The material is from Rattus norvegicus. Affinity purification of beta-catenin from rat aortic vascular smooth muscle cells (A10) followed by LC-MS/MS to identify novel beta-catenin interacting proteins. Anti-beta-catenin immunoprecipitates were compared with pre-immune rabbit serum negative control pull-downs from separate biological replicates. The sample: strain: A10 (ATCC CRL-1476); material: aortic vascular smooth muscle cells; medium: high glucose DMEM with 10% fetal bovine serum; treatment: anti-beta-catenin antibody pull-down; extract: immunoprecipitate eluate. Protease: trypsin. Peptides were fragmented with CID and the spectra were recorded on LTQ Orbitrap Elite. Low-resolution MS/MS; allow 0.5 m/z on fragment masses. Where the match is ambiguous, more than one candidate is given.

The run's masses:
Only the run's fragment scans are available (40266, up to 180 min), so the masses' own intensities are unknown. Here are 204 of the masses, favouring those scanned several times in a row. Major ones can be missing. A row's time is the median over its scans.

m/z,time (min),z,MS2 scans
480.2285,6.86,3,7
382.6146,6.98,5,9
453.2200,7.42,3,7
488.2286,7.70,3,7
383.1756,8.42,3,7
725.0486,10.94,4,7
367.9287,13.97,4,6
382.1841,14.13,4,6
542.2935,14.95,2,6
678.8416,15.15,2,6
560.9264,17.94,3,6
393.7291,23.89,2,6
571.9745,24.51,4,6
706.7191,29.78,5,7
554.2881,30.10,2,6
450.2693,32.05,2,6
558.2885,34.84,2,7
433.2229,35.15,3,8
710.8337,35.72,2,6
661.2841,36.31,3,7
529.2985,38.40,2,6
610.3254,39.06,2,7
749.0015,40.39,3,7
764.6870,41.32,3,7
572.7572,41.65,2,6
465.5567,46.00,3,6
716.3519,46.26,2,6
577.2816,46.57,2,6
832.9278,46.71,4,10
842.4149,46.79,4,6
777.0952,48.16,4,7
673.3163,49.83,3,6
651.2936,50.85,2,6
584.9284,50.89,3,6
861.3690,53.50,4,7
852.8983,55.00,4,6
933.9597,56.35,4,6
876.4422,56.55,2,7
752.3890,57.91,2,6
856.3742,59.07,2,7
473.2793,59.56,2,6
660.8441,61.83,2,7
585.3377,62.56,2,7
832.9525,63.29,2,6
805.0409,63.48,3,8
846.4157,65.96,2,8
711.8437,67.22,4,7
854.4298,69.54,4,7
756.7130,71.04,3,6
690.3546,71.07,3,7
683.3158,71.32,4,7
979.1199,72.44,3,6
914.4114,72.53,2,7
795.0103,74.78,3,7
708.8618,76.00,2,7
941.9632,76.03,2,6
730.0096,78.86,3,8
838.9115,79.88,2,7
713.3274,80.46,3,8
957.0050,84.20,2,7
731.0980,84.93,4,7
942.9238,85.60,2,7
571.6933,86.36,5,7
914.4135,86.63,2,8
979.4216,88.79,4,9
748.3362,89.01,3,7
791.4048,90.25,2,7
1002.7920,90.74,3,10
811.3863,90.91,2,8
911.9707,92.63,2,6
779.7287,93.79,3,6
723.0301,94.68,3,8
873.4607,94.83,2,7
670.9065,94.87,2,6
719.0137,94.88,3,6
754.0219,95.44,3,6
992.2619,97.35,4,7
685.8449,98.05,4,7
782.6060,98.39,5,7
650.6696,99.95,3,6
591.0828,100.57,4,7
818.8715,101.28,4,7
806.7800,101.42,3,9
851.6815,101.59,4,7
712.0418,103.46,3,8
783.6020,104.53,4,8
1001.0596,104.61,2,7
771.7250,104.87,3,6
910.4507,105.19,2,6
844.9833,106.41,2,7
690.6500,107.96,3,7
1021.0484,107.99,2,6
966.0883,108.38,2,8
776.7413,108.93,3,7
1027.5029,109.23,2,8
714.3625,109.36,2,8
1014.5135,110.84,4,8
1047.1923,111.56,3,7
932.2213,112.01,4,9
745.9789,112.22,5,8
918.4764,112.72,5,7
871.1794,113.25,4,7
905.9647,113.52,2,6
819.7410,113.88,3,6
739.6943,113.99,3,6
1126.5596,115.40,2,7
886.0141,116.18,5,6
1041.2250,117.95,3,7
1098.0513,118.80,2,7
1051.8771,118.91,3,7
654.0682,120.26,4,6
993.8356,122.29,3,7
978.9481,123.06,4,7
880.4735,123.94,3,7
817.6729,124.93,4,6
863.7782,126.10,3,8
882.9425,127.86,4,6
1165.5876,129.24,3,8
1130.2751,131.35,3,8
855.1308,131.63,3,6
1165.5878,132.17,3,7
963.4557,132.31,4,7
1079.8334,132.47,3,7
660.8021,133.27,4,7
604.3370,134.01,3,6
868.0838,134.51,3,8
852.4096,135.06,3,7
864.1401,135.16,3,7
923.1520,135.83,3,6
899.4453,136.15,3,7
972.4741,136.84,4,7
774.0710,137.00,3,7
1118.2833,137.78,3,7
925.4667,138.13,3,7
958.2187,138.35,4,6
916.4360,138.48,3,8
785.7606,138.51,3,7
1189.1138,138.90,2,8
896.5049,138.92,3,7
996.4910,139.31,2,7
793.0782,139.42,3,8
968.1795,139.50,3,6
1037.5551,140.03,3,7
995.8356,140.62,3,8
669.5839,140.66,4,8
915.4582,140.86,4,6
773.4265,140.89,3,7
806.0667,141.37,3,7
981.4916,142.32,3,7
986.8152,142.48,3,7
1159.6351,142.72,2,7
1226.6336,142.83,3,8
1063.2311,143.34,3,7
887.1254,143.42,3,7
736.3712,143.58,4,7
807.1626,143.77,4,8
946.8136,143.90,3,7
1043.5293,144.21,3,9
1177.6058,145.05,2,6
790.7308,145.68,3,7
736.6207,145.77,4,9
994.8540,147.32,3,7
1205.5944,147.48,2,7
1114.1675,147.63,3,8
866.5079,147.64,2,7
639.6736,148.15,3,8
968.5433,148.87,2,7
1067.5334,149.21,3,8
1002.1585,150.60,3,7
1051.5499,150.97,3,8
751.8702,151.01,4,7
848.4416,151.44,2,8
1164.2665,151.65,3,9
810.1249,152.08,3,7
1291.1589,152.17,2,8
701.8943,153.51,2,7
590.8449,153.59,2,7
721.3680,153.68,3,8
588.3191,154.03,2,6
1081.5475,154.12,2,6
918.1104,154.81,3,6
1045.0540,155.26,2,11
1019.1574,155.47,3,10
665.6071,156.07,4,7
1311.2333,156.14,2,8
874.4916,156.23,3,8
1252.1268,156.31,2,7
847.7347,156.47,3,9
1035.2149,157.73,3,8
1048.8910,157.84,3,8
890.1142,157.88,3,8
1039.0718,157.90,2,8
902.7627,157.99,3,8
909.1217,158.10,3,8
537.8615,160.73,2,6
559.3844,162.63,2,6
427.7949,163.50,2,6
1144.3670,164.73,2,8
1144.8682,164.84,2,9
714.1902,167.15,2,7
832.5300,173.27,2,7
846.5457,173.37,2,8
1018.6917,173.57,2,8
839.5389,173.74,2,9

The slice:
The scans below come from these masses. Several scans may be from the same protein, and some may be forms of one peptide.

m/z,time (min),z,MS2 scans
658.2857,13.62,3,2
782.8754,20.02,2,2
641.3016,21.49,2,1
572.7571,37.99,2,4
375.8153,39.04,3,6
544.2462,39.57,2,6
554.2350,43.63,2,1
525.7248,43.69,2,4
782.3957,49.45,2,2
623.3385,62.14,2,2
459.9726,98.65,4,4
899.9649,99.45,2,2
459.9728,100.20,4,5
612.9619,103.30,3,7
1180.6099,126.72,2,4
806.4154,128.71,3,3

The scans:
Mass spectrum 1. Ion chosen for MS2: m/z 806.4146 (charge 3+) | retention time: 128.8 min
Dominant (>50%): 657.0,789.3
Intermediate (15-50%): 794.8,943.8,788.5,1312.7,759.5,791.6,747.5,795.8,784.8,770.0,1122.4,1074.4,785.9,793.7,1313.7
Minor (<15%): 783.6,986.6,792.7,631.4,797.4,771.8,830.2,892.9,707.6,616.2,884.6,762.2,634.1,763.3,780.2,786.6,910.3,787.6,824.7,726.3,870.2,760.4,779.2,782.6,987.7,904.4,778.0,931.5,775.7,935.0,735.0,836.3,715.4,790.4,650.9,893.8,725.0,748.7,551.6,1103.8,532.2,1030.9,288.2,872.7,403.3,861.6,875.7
First choice: (+57.02)-FDNSLINQIESLNIQVEDIR (doubtful)
Protein: Lysyl oxidase homolog 2 (Loxl2, B5DF27), if the peptide is right
Interpreted peaks: 288.2 (y2+) | 403.3 (y3+) | 532.2 (y4+) | 616.2 (b5-H2O+ or b10++) | 631.4 (y5+) | 634.1 (b5+) | 650.9 (b11-H2O++) | 707.6 (b12-H2O++) | 747.5 (b6+) | 748.7 (b6+ M+1) | 759.5 (y6+) | 760.4 (y6+ M+1) | 779.2 (y13++) | 830.2 (b14++) | 836.3 (y14++) | 861.6 (b7+) | 872.7 (y7+) | 892.9 (y15++) | 943.8 (b16++) | 986.6 (y8+) | 987.7 (y8+ M+1) | 1122.4 (b19++)

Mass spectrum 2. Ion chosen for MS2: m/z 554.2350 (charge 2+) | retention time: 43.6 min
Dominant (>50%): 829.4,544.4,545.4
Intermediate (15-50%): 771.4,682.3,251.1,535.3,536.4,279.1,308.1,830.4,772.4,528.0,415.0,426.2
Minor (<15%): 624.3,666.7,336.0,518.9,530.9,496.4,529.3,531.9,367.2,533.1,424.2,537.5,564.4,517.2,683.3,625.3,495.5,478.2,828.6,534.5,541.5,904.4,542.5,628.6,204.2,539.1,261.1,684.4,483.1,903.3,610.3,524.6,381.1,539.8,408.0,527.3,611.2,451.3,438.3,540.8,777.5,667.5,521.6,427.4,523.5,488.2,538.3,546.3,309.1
First choice: DYFE(+57.02)EYGK (doubtful); alternatively DYFEE(+57.02)YGK (doubtful); alternatively DYFEEYGK(+57.02) (doubtful)
Protein: Heterogeneous nuclear ribonucleoproteins A2/B1 (Hnrnpa2b1, A7VJC2), if the peptide is right
Interpreted peaks under the best match: 204.2 (y2+) | 251.1 (a2+) | 261.1 (b2-H2O+) | 279.1 (b2+) | 367.2 (y3+) | 426.2 (b3+) | 478.2 (y4-H2O+) | 496.4 (y4+) | 682.3 (y5+) | 683.3 (y5+ M+1) | 829.4 (y6+) | 830.4 (y6+ M+1) | 904.4 (b6+)

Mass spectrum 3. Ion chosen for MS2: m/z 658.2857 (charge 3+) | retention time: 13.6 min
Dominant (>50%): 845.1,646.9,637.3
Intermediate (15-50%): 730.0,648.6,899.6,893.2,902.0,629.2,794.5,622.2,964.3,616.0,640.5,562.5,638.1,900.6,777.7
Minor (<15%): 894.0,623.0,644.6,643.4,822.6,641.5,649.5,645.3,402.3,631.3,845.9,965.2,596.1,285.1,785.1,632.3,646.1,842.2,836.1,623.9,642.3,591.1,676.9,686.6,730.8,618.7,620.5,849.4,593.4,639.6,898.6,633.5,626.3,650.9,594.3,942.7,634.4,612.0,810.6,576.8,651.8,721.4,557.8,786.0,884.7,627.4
First choice: (+57.02)-LNTESQGC(+57.02)NHEEDAGVR (leaning)
Protein: Lysyl oxidase homolog 2 (Loxl2, B5DF27), if the peptide is right
Interpreted peaks: 285.1 (b2+) | 402.3 (y4+) | 622.2 (y11++) | 629.2 (y6-NH3+) | 686.6 (y12++) | 730.0 (y13++) | 794.5 (y14++) | 845.1 (y15++) | 899.6 (b16++) | 902.0 (y16++)

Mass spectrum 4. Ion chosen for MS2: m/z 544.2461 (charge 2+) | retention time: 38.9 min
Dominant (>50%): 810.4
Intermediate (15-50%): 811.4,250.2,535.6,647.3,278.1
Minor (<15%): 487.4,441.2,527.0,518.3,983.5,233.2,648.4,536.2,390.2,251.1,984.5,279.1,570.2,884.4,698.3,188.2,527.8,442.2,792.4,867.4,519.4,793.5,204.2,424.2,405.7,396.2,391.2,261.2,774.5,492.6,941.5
First choice: NYYEQWGK (confident)
Protein: Heterogeneous nuclear ribonucleoproteins A2/B1 (Hnrnpa2b1, A7VJC2)
Interpreted peaks: 204.2 (y2+) | 250.2 (a2+) | 278.1 (b2+) | 390.2 (y3+) | 391.2 (y3+ M+1) | 424.2 (b3-NH3+) | 441.2 (b3+) | 442.2 (b3+ M+1) | 487.4 (y7++) | 518.3 (y4+) | 519.4 (y4+ M+1) | 535.6 (precursor-H2O++) | 570.2 (b4+) | 647.3 (y5+) | 648.4 (y5+ M+1) | 698.3 (b5+) | 792.4 (y6-H2O+) | 810.4 (y6+) | 811.4 (y6+ M+1) | 884.4 (b6+)

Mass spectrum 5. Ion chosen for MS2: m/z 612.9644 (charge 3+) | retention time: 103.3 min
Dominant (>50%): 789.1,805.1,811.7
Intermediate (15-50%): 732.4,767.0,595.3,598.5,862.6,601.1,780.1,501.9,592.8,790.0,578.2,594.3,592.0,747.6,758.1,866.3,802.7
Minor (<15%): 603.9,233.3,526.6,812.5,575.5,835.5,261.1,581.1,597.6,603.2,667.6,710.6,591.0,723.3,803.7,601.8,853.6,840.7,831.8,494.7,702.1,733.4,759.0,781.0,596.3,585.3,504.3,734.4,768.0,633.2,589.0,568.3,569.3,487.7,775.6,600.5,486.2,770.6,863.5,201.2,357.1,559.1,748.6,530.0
First choice: LFIGGLSFETTEESLR plus a potassium ion in place of a proton (+37.956 Da), site not determined (fairly confident)
Protein: Heterogeneous nuclear ribonucleoproteins A2/B1 (Hnrnpa2b1, A7VJC2)
Interpreted peaks: 233.3 (a2+) | 261.1 (b2+) | 486.2 (y4-H2O+) | 501.9 (y8++ or b9++) | 504.3 (y4+) | 575.5 (y9++) | 603.2 (b11++) | 633.2 (y5+) | 667.6 (b12++) | 732.4 (y13++) | 789.1 (y14++) | 831.8 (b15++) | 835.5 (b8+ or y7+) | 862.6 (y15++)

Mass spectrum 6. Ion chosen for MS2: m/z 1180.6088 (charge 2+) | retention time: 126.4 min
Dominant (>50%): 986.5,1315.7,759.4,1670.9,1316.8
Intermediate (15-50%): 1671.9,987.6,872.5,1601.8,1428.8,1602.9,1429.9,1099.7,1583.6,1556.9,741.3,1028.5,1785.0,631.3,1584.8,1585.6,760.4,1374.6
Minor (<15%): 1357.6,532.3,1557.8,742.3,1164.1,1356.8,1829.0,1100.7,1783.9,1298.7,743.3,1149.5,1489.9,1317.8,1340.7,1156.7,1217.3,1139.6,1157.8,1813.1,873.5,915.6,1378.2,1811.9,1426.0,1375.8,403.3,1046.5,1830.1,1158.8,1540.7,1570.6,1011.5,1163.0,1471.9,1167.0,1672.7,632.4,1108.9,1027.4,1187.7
First choice: FDNSLINQIESLNIQVEDIR (confident)
Protein: Lysyl oxidase homolog 2 (Loxl2, B5DF27)
Interpreted peaks: 403.3 (y3+) | 532.3 (y4+) | 631.3 (y5+) | 632.4 (y5+ M+1) | 741.3 (y6-H2O+) | 759.4 (y6+) | 760.4 (y6+ M+1) | 872.5 (y7+) | 873.5 (y7+ M+1) | 986.5 (y8+) | 987.6 (y8+ M+1) | 1027.4 (b9-H2O+) | 1028.5 (b9-NH3+) | 1099.7 (y9+) | 1100.7 (y9+ M+1) | 1298.7 (y11-NH3+) | 1315.7 (y11+) | 1316.8 (y11+ M+1) | 1357.6 (b12-NH3+) | 1374.6 (b12+) | 1375.8 (b12+ M+1) | 1428.8 (y12+) | 1429.9 (y12+ M+1) | 1471.9 (b13-NH3+) | 1556.9 (y13+) | 1557.8 (y13+ M+1) | 1584.8 (b14-NH3+) | 1601.8 (b14+) | 1602.9 (b14+ M+1) | 1670.9 (y14+) | 1671.9 (y14+ M+1) | 1783.9 (y15+) | 1811.9 (b16-NH3+) | 1829.0 (b16+) | 1830.1 (b16+ M+1)

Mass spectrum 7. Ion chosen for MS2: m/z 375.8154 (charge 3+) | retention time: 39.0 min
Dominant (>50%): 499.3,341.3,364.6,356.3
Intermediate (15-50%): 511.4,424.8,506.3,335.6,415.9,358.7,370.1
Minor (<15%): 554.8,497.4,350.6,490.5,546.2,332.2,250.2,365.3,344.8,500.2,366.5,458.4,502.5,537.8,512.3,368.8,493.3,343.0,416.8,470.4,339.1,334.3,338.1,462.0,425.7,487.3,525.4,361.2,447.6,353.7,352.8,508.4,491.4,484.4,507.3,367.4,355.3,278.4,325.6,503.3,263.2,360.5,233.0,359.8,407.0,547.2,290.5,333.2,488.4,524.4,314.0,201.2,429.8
First choice: none found

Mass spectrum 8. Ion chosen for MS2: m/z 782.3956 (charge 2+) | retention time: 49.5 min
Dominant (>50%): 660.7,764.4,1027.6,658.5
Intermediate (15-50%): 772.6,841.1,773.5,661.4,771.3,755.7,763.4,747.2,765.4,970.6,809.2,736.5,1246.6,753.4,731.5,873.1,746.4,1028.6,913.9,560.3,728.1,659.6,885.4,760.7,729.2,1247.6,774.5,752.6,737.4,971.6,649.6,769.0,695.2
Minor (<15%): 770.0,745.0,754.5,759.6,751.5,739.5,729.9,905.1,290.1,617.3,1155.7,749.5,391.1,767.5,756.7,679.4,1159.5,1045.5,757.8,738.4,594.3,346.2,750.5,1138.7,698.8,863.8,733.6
First choice: FTC(+57.02)QGPVDVTIQAK (confident)
Protein: Slit guidance ligand 2 (Slit2, A0A8I6A6K5)
Interpreted peaks: 346.2 (y3+) | 391.1 (b3-H2O+) | 560.3 (y5+) | 594.3 (b5+) | 658.5 (y12++) | 873.1 (y8+) | 970.6 (y9+) | 971.6 (y9+ M+1) | 1027.6 (y10+) | 1028.6 (y10+ M+1) | 1138.7 (y11-NH3+) | 1155.7 (y11+)

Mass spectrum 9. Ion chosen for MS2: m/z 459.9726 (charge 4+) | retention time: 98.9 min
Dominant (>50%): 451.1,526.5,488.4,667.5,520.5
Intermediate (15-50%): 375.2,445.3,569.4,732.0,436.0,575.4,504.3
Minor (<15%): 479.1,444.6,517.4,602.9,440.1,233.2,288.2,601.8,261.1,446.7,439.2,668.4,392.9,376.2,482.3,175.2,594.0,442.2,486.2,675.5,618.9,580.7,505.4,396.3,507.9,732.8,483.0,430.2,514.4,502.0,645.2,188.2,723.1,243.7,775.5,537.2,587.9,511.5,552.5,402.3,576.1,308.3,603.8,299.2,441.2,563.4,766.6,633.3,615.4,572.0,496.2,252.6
The same neutral mass as scan 5, in a different charge state, but 4 min earlier. A modification may sit on another residue here, which would move the fragments between the two sites. Recurring here: that scan's b2+, b11++, b12++, y4+, y5+ and y9++.
First choice: LFIGGLSFETTEESLR with a calcium ion in place of two protons (+37.947 Da); the site is not settled (fairly confident)
Protein: Heterogeneous nuclear ribonucleoproteins A2/B1 (Hnrnpa2b1, A7VJC2)
Interpreted peaks: 175.2 (y1+) | 233.2 (a2+) | 261.1 (b2+) | 288.2 (y2+) | 375.2 (y3+) | 376.2 (y3+ M+1) | 486.2 (y4-H2O+) | 488.4 (b5+) | 504.3 (y4+) | 505.4 (y4+ M+1) | 575.4 (y9++) | 602.9 (b11++) | 615.4 (y5-H2O+) | 618.9 (y10++) | 633.3 (y5+) | 667.5 (b12++) | 675.5 (y11++) | 732.0 (b13++)

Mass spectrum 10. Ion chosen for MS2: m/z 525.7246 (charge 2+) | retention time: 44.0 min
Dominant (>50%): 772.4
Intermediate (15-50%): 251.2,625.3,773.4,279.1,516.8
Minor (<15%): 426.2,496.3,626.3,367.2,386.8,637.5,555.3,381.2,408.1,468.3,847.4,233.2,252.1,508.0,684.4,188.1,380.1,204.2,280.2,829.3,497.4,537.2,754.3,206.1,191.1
First choice: DYFEEYGK (confident)
Protein: Heterogeneous nuclear ribonucleoproteins A2/B1 (Hnrnpa2b1, A7VJC2)
Interpreted peaks: 204.2 (y2+) | 251.2 (a2+) | 279.1 (b2+) | 367.2 (y3+) | 386.8 (y6++) | 408.1 (b3-H2O+) | 426.2 (b3+) | 468.3 (y7++) | 496.3 (y4+) | 497.4 (y4+ M+1) | 516.8 (precursor-H2O++) | 537.2 (b4-H2O+) | 555.3 (b4+) | 625.3 (y5+) | 626.3 (y5+ M+1) | 684.4 (b5+) | 754.3 (y6-H2O+) | 772.4 (y6+) | 773.4 (y6+ M+1) | 829.3 (b6-H2O+) | 847.4 (b6+)

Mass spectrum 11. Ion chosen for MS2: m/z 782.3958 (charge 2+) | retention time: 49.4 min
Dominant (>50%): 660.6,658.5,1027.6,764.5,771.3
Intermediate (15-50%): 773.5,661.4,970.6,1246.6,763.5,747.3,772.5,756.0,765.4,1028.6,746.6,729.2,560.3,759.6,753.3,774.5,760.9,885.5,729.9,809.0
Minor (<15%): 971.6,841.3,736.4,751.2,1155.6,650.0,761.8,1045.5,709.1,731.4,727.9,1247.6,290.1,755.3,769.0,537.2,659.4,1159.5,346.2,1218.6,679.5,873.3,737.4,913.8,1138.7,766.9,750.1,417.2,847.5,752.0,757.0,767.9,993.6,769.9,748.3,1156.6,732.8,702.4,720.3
The same precursor as scan 8 and at about the same time. Shared peaks include scan 8's y3+, y5+, y8+, y9+, y10+, y11+ and y12++.
First choice: FTC(+57.02)QGPVDVTIQAK (confident)
Protein: Slit guidance ligand 2 (Slit2, A0A8I6A6K5)
Interpreted peaks: 346.2 (y3+) | 537.2 (b4+) | 560.3 (y5+) | 658.5 (y12++) | 709.1 (y13++) | 773.5 (precursor-H2O++) | 873.3 (y8+) | 970.6 (y9+) | 971.6 (y9+ M+1) | 1027.6 (y10+) | 1028.6 (y10+ M+1) | 1138.7 (y11-NH3+) | 1155.6 (y11+) | 1156.6 (y11+ M+1) | 1218.6 (b11+)

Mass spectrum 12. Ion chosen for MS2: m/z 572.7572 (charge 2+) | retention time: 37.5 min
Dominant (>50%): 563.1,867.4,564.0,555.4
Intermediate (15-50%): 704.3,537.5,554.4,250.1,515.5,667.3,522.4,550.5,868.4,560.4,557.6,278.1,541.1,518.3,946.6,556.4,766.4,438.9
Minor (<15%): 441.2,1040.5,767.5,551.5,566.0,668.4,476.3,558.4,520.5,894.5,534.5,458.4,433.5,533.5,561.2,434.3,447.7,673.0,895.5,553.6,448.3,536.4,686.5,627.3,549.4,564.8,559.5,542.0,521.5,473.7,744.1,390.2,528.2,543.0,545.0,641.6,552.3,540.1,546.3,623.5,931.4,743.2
Relative to scan 4, this peptide measures about 57.02 Da heavier. Recurring here: that scan's b2+, b3+, y3+ and y4+. Moved by the same mass: scan 4's b4+ to 627.3, y5+ to 704.3, y6+ to 867.4.
First choice: NYYE(+57.02)QWGK (fairly confident)
Protein: Heterogeneous nuclear ribonucleoproteins A2/B1 (Hnrnpa2b1, A7VJC2)
Interpreted peaks: 250.1 (a2+) | 278.1 (b2+) | 390.2 (y3+) | 441.2 (b3+) | 518.3 (y4+) | 627.3 (b4+) | 704.3 (y5+) | 867.4 (y6+) | 868.4 (y6+ M+1)

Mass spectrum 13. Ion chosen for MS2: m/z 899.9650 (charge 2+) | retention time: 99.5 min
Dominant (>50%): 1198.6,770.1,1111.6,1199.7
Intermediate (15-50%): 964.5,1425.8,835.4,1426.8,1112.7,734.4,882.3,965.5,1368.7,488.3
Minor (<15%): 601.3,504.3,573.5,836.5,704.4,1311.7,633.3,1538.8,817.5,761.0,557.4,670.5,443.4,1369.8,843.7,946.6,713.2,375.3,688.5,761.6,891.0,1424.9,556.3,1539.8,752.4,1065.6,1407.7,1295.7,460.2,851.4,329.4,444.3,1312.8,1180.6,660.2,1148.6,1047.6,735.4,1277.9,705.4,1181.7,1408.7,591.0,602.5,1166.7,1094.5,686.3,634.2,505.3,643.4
Relative to scan 9, this peptide measures about 37.95 Da lighter. Recurring here: that scan's b5+, y3+, y4+ and y5+. Shifted by that mass, divided by the ion's charge: that scan's y9++ to 556.3.
First choice: LFIGGLSFETTEESLR (confident)
Protein: Heterogeneous nuclear ribonucleoproteins A2/B1 (Hnrnpa2b1, A7VJC2)
Interpreted peaks: 375.3 (y3+) | 488.3 (b5+) | 504.3 (y4+) | 505.3 (y4+ M+1) | 556.3 (y9++) | 573.5 (a6+) | 601.3 (b6+) | 633.3 (y5+) | 634.2 (y5+ M+1) | 670.5 (b7-H2O+) | 688.5 (b7+) | 704.4 (y13-H2O++) | 734.4 (y6+) | 735.4 (y6+ M+1) | 761.0 (y14-H2O++) | 770.1 (y14++) | 817.5 (b8-H2O+ or y7-H2O+) | 835.4 (y7+) | 836.5 (y7+ M+1) | 843.7 (y15++) | 891.0 (precursor-H2O++) | 964.5 (y8+) | 965.5 (y8+ M+1) | 1047.6 (b10-H2O+) | 1065.6 (b10+) | 1094.5 (y9-NH3+) | 1111.6 (y9+) | 1112.7 (y9+ M+1) | 1148.6 (b11-H2O+) | 1166.7 (b11+) | 1180.6 (y10-H2O+) | 1198.6 (y10+) | 1199.7 (y10+ M+1) | 1295.7 (b12+) | 1311.7 (y11+) | 1312.8 (y11+ M+1) | 1368.7 (y12+) | 1369.8 (y12+ M+1) | 1407.7 (y13-H2O+) | 1424.9 (b13+) | 1425.8 (y13+) | 1426.8 (y13+ M+1) | 1538.8 (y14+) | 1539.8 (y14+ M+1)

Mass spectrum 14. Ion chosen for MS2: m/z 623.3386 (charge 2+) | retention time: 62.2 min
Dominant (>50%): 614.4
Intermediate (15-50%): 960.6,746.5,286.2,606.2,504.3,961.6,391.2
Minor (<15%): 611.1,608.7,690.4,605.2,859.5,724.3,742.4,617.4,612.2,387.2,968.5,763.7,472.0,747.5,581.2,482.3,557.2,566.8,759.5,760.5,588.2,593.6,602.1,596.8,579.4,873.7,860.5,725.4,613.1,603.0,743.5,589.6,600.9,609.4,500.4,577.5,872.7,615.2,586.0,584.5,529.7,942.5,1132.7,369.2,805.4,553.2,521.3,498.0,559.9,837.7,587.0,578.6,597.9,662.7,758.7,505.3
First choice: ID(+57.02)TIEIITDR (leaning); alternatively (+57.02)-IDTIEIITDR (doubtful)
Protein: Heterogeneous nuclear ribonucleoproteins A2/B1 (Hnrnpa2b1, A7VJC2)
Interpreted peaks under the best match: 286.2 (b2+) | 369.2 (b3-H2O+) | 387.2 (b3+) | 391.2 (y3+) | 472.0 (y8-H2O++) | 482.3 (b4-H2O+) | 500.4 (b4+) | 504.3 (y4+) | 505.3 (y4+ M+1) | 566.8 (y9++) | 614.4 (precursor-H2O++) | 617.4 (y5+) | 742.4 (b6+) | 743.5 (b6+ M+1) | 746.5 (y6+) | 747.5 (y6+ M+1) | 859.5 (y7+) | 860.5 (y7+ M+1) | 942.5 (y8-H2O+) | 960.6 (y8+) | 961.6 (y8+ M+1) | 1132.7 (y9+)

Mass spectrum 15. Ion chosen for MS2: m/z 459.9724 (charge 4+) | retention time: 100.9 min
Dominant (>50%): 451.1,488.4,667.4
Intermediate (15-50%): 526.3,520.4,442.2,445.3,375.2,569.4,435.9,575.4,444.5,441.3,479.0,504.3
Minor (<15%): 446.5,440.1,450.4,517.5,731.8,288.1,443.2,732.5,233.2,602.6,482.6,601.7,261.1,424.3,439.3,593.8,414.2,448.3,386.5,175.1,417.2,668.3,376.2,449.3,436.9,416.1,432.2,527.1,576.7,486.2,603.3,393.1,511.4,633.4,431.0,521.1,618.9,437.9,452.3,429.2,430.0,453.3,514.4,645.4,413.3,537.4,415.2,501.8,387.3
The same precursor as scan 9, but 2 min later. A modification may sit on another residue here, which would move the fragments between the two sites. Shared peaks include scan 9's b12++, b13++, y1+, y2+, y3+, y4+, y9++ and y10++.
First choice: LFIGGLSFETTEESLR plus a calcium ion in place of two protons (+37.947 Da), site not determined (fairly confident)
Protein: Heterogeneous nuclear ribonucleoproteins A2/B1 (Hnrnpa2b1, A7VJC2)
Interpreted peaks: 175.1 (y1+) | 233.2 (a2+) | 261.1 (b2+) | 288.1 (y2+) | 375.2 (y3+) | 376.2 (y3+ M+1) | 413.3 (b4-H2O+) | 488.4 (b5+) | 501.8 (y8++) | 504.3 (y4+) | 575.4 (y9++) | 618.9 (y10++) | 667.4 (b12++) | 731.8 (b13++) | 732.5 (y13++)

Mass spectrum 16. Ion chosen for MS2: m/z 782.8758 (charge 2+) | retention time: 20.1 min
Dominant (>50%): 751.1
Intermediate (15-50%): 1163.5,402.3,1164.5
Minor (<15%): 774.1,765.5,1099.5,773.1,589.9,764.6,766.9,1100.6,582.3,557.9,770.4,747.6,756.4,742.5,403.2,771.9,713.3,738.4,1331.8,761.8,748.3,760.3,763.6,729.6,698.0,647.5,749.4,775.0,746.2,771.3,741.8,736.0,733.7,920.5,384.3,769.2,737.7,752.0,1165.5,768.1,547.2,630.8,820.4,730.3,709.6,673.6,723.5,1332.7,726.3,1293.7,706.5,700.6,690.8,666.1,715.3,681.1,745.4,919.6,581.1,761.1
First choice: (+57.02)-LTDC(+57.02)VVM(+15.99)RDPASK (leaning)
Protein: Heterogeneous nuclear ribonucleoproteins A2/B1 (Hnrnpa2b1, A7VJC2), if the peptide is right
Interpreted peaks: 384.3 (y4-H2O+) | 402.3 (y4+) | 403.2 (y4+ M+1) | 547.2 (b4+) | 589.9 (y10++) | 647.5 (y11++) | 698.0 (y12++) | 745.4 (b6+) | 774.1 (precursor-H2O++) | 820.4 (y7+) | 1163.5 (b9+) | 1164.5 (b9+ M+1) | 1331.8 (b11+) | 1332.7 (b11+ M+1)

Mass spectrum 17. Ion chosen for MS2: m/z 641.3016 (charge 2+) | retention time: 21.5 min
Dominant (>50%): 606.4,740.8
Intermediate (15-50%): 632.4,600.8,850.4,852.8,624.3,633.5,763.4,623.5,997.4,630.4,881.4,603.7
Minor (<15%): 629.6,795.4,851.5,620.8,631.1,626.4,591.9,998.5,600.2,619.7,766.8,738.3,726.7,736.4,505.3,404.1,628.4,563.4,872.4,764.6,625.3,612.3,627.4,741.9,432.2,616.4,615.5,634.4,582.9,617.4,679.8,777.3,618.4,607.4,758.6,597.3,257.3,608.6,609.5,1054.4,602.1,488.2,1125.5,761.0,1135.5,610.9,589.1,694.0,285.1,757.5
First choice: VGGAFSEETEQK (confident)
Protein: Lysyl oxidase homolog 2 (Loxl2, B5DF27)
Interpreted peaks: 285.1 (b4+) | 432.2 (b5+) | 488.2 (y4-NH3+) | 505.3 (y4+) | 563.4 (y10++) | 591.9 (y11++) | 630.4 (b7-H2O+) | 632.4 (precursor-H2O++) | 763.4 (y6+) | 764.6 (y6+ M+1) | 777.3 (b8+) | 850.4 (y7+) | 851.5 (y7+ M+1) | 997.4 (y8+) | 998.5 (y8+ M+1) | 1125.5 (y10+) | 1135.5 (b11+)

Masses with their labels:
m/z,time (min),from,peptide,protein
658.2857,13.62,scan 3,(+57.02)-LNTESQGC(+57.02)NHEEDAGVR (uncertain),"Loxl2, if the peptide is right"
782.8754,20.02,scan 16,(+57.02)-LTDC(+57.02)VVM(+15.99)RDPASK (uncertain),"Hnrnpa2b1, if the peptide is right"
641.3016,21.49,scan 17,VGGAFSEETEQK,Loxl2
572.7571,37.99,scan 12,NYYE(+57.02)QWGK,Hnrnpa2b1
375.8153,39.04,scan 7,no label,-
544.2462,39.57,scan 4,NYYEQWGK,Hnrnpa2b1
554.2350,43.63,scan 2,DYFE(+57.02)EYGK (only a guess),"Hnrnpa2b1, if the peptide is right"
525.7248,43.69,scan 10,DYFEEYGK,Hnrnpa2b1
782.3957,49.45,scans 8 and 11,FTC(+57.02)QGPVDVTIQAK,Slit2
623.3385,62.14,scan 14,ID(+57.02)TIEIITDR (site uncertain),Hnrnpa2b1
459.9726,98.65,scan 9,"LFIGGLSFETTEESLR plus a calcium ion in place of two protons (+37.947 Da), site not determined",Hnrnpa2b1
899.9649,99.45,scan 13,LFIGGLSFETTEESLR,Hnrnpa2b1
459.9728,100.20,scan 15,"LFIGGLSFETTEESLR plus a calcium ion in place of two protons (+37.947 Da), site not determined",Hnrnpa2b1
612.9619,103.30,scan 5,"LFIGGLSFETTEESLR plus a potassium ion in place of a proton (+37.956 Da), site not determined",Hnrnpa2b1
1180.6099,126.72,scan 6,FDNSLINQIESLNIQVEDIR,Loxl2
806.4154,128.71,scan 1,(+57.02)-FDNSLINQIESLNIQVEDIR (only a guess),"Loxl2, if the peptide is right"

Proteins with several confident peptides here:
- Scans 4, 5, 9, 10, 12, 13, 14 and 15: 4 peptides of Heterogeneous nuclear ribonucleoproteins A2/B1 (Hnrnpa2b1, A7VJC2). These scans cover residues 23-46 and 130-147 of its 353 residues. Scans 2 and 16 may belong here too.
- Scans 6 and 17: 2 peptides of Lysyl oxidase homolog 2 (Loxl2, B5DF27). These scans cover residues 171-190 and 750-761 of its 776 residues. Scans 1 and 3 may belong here too.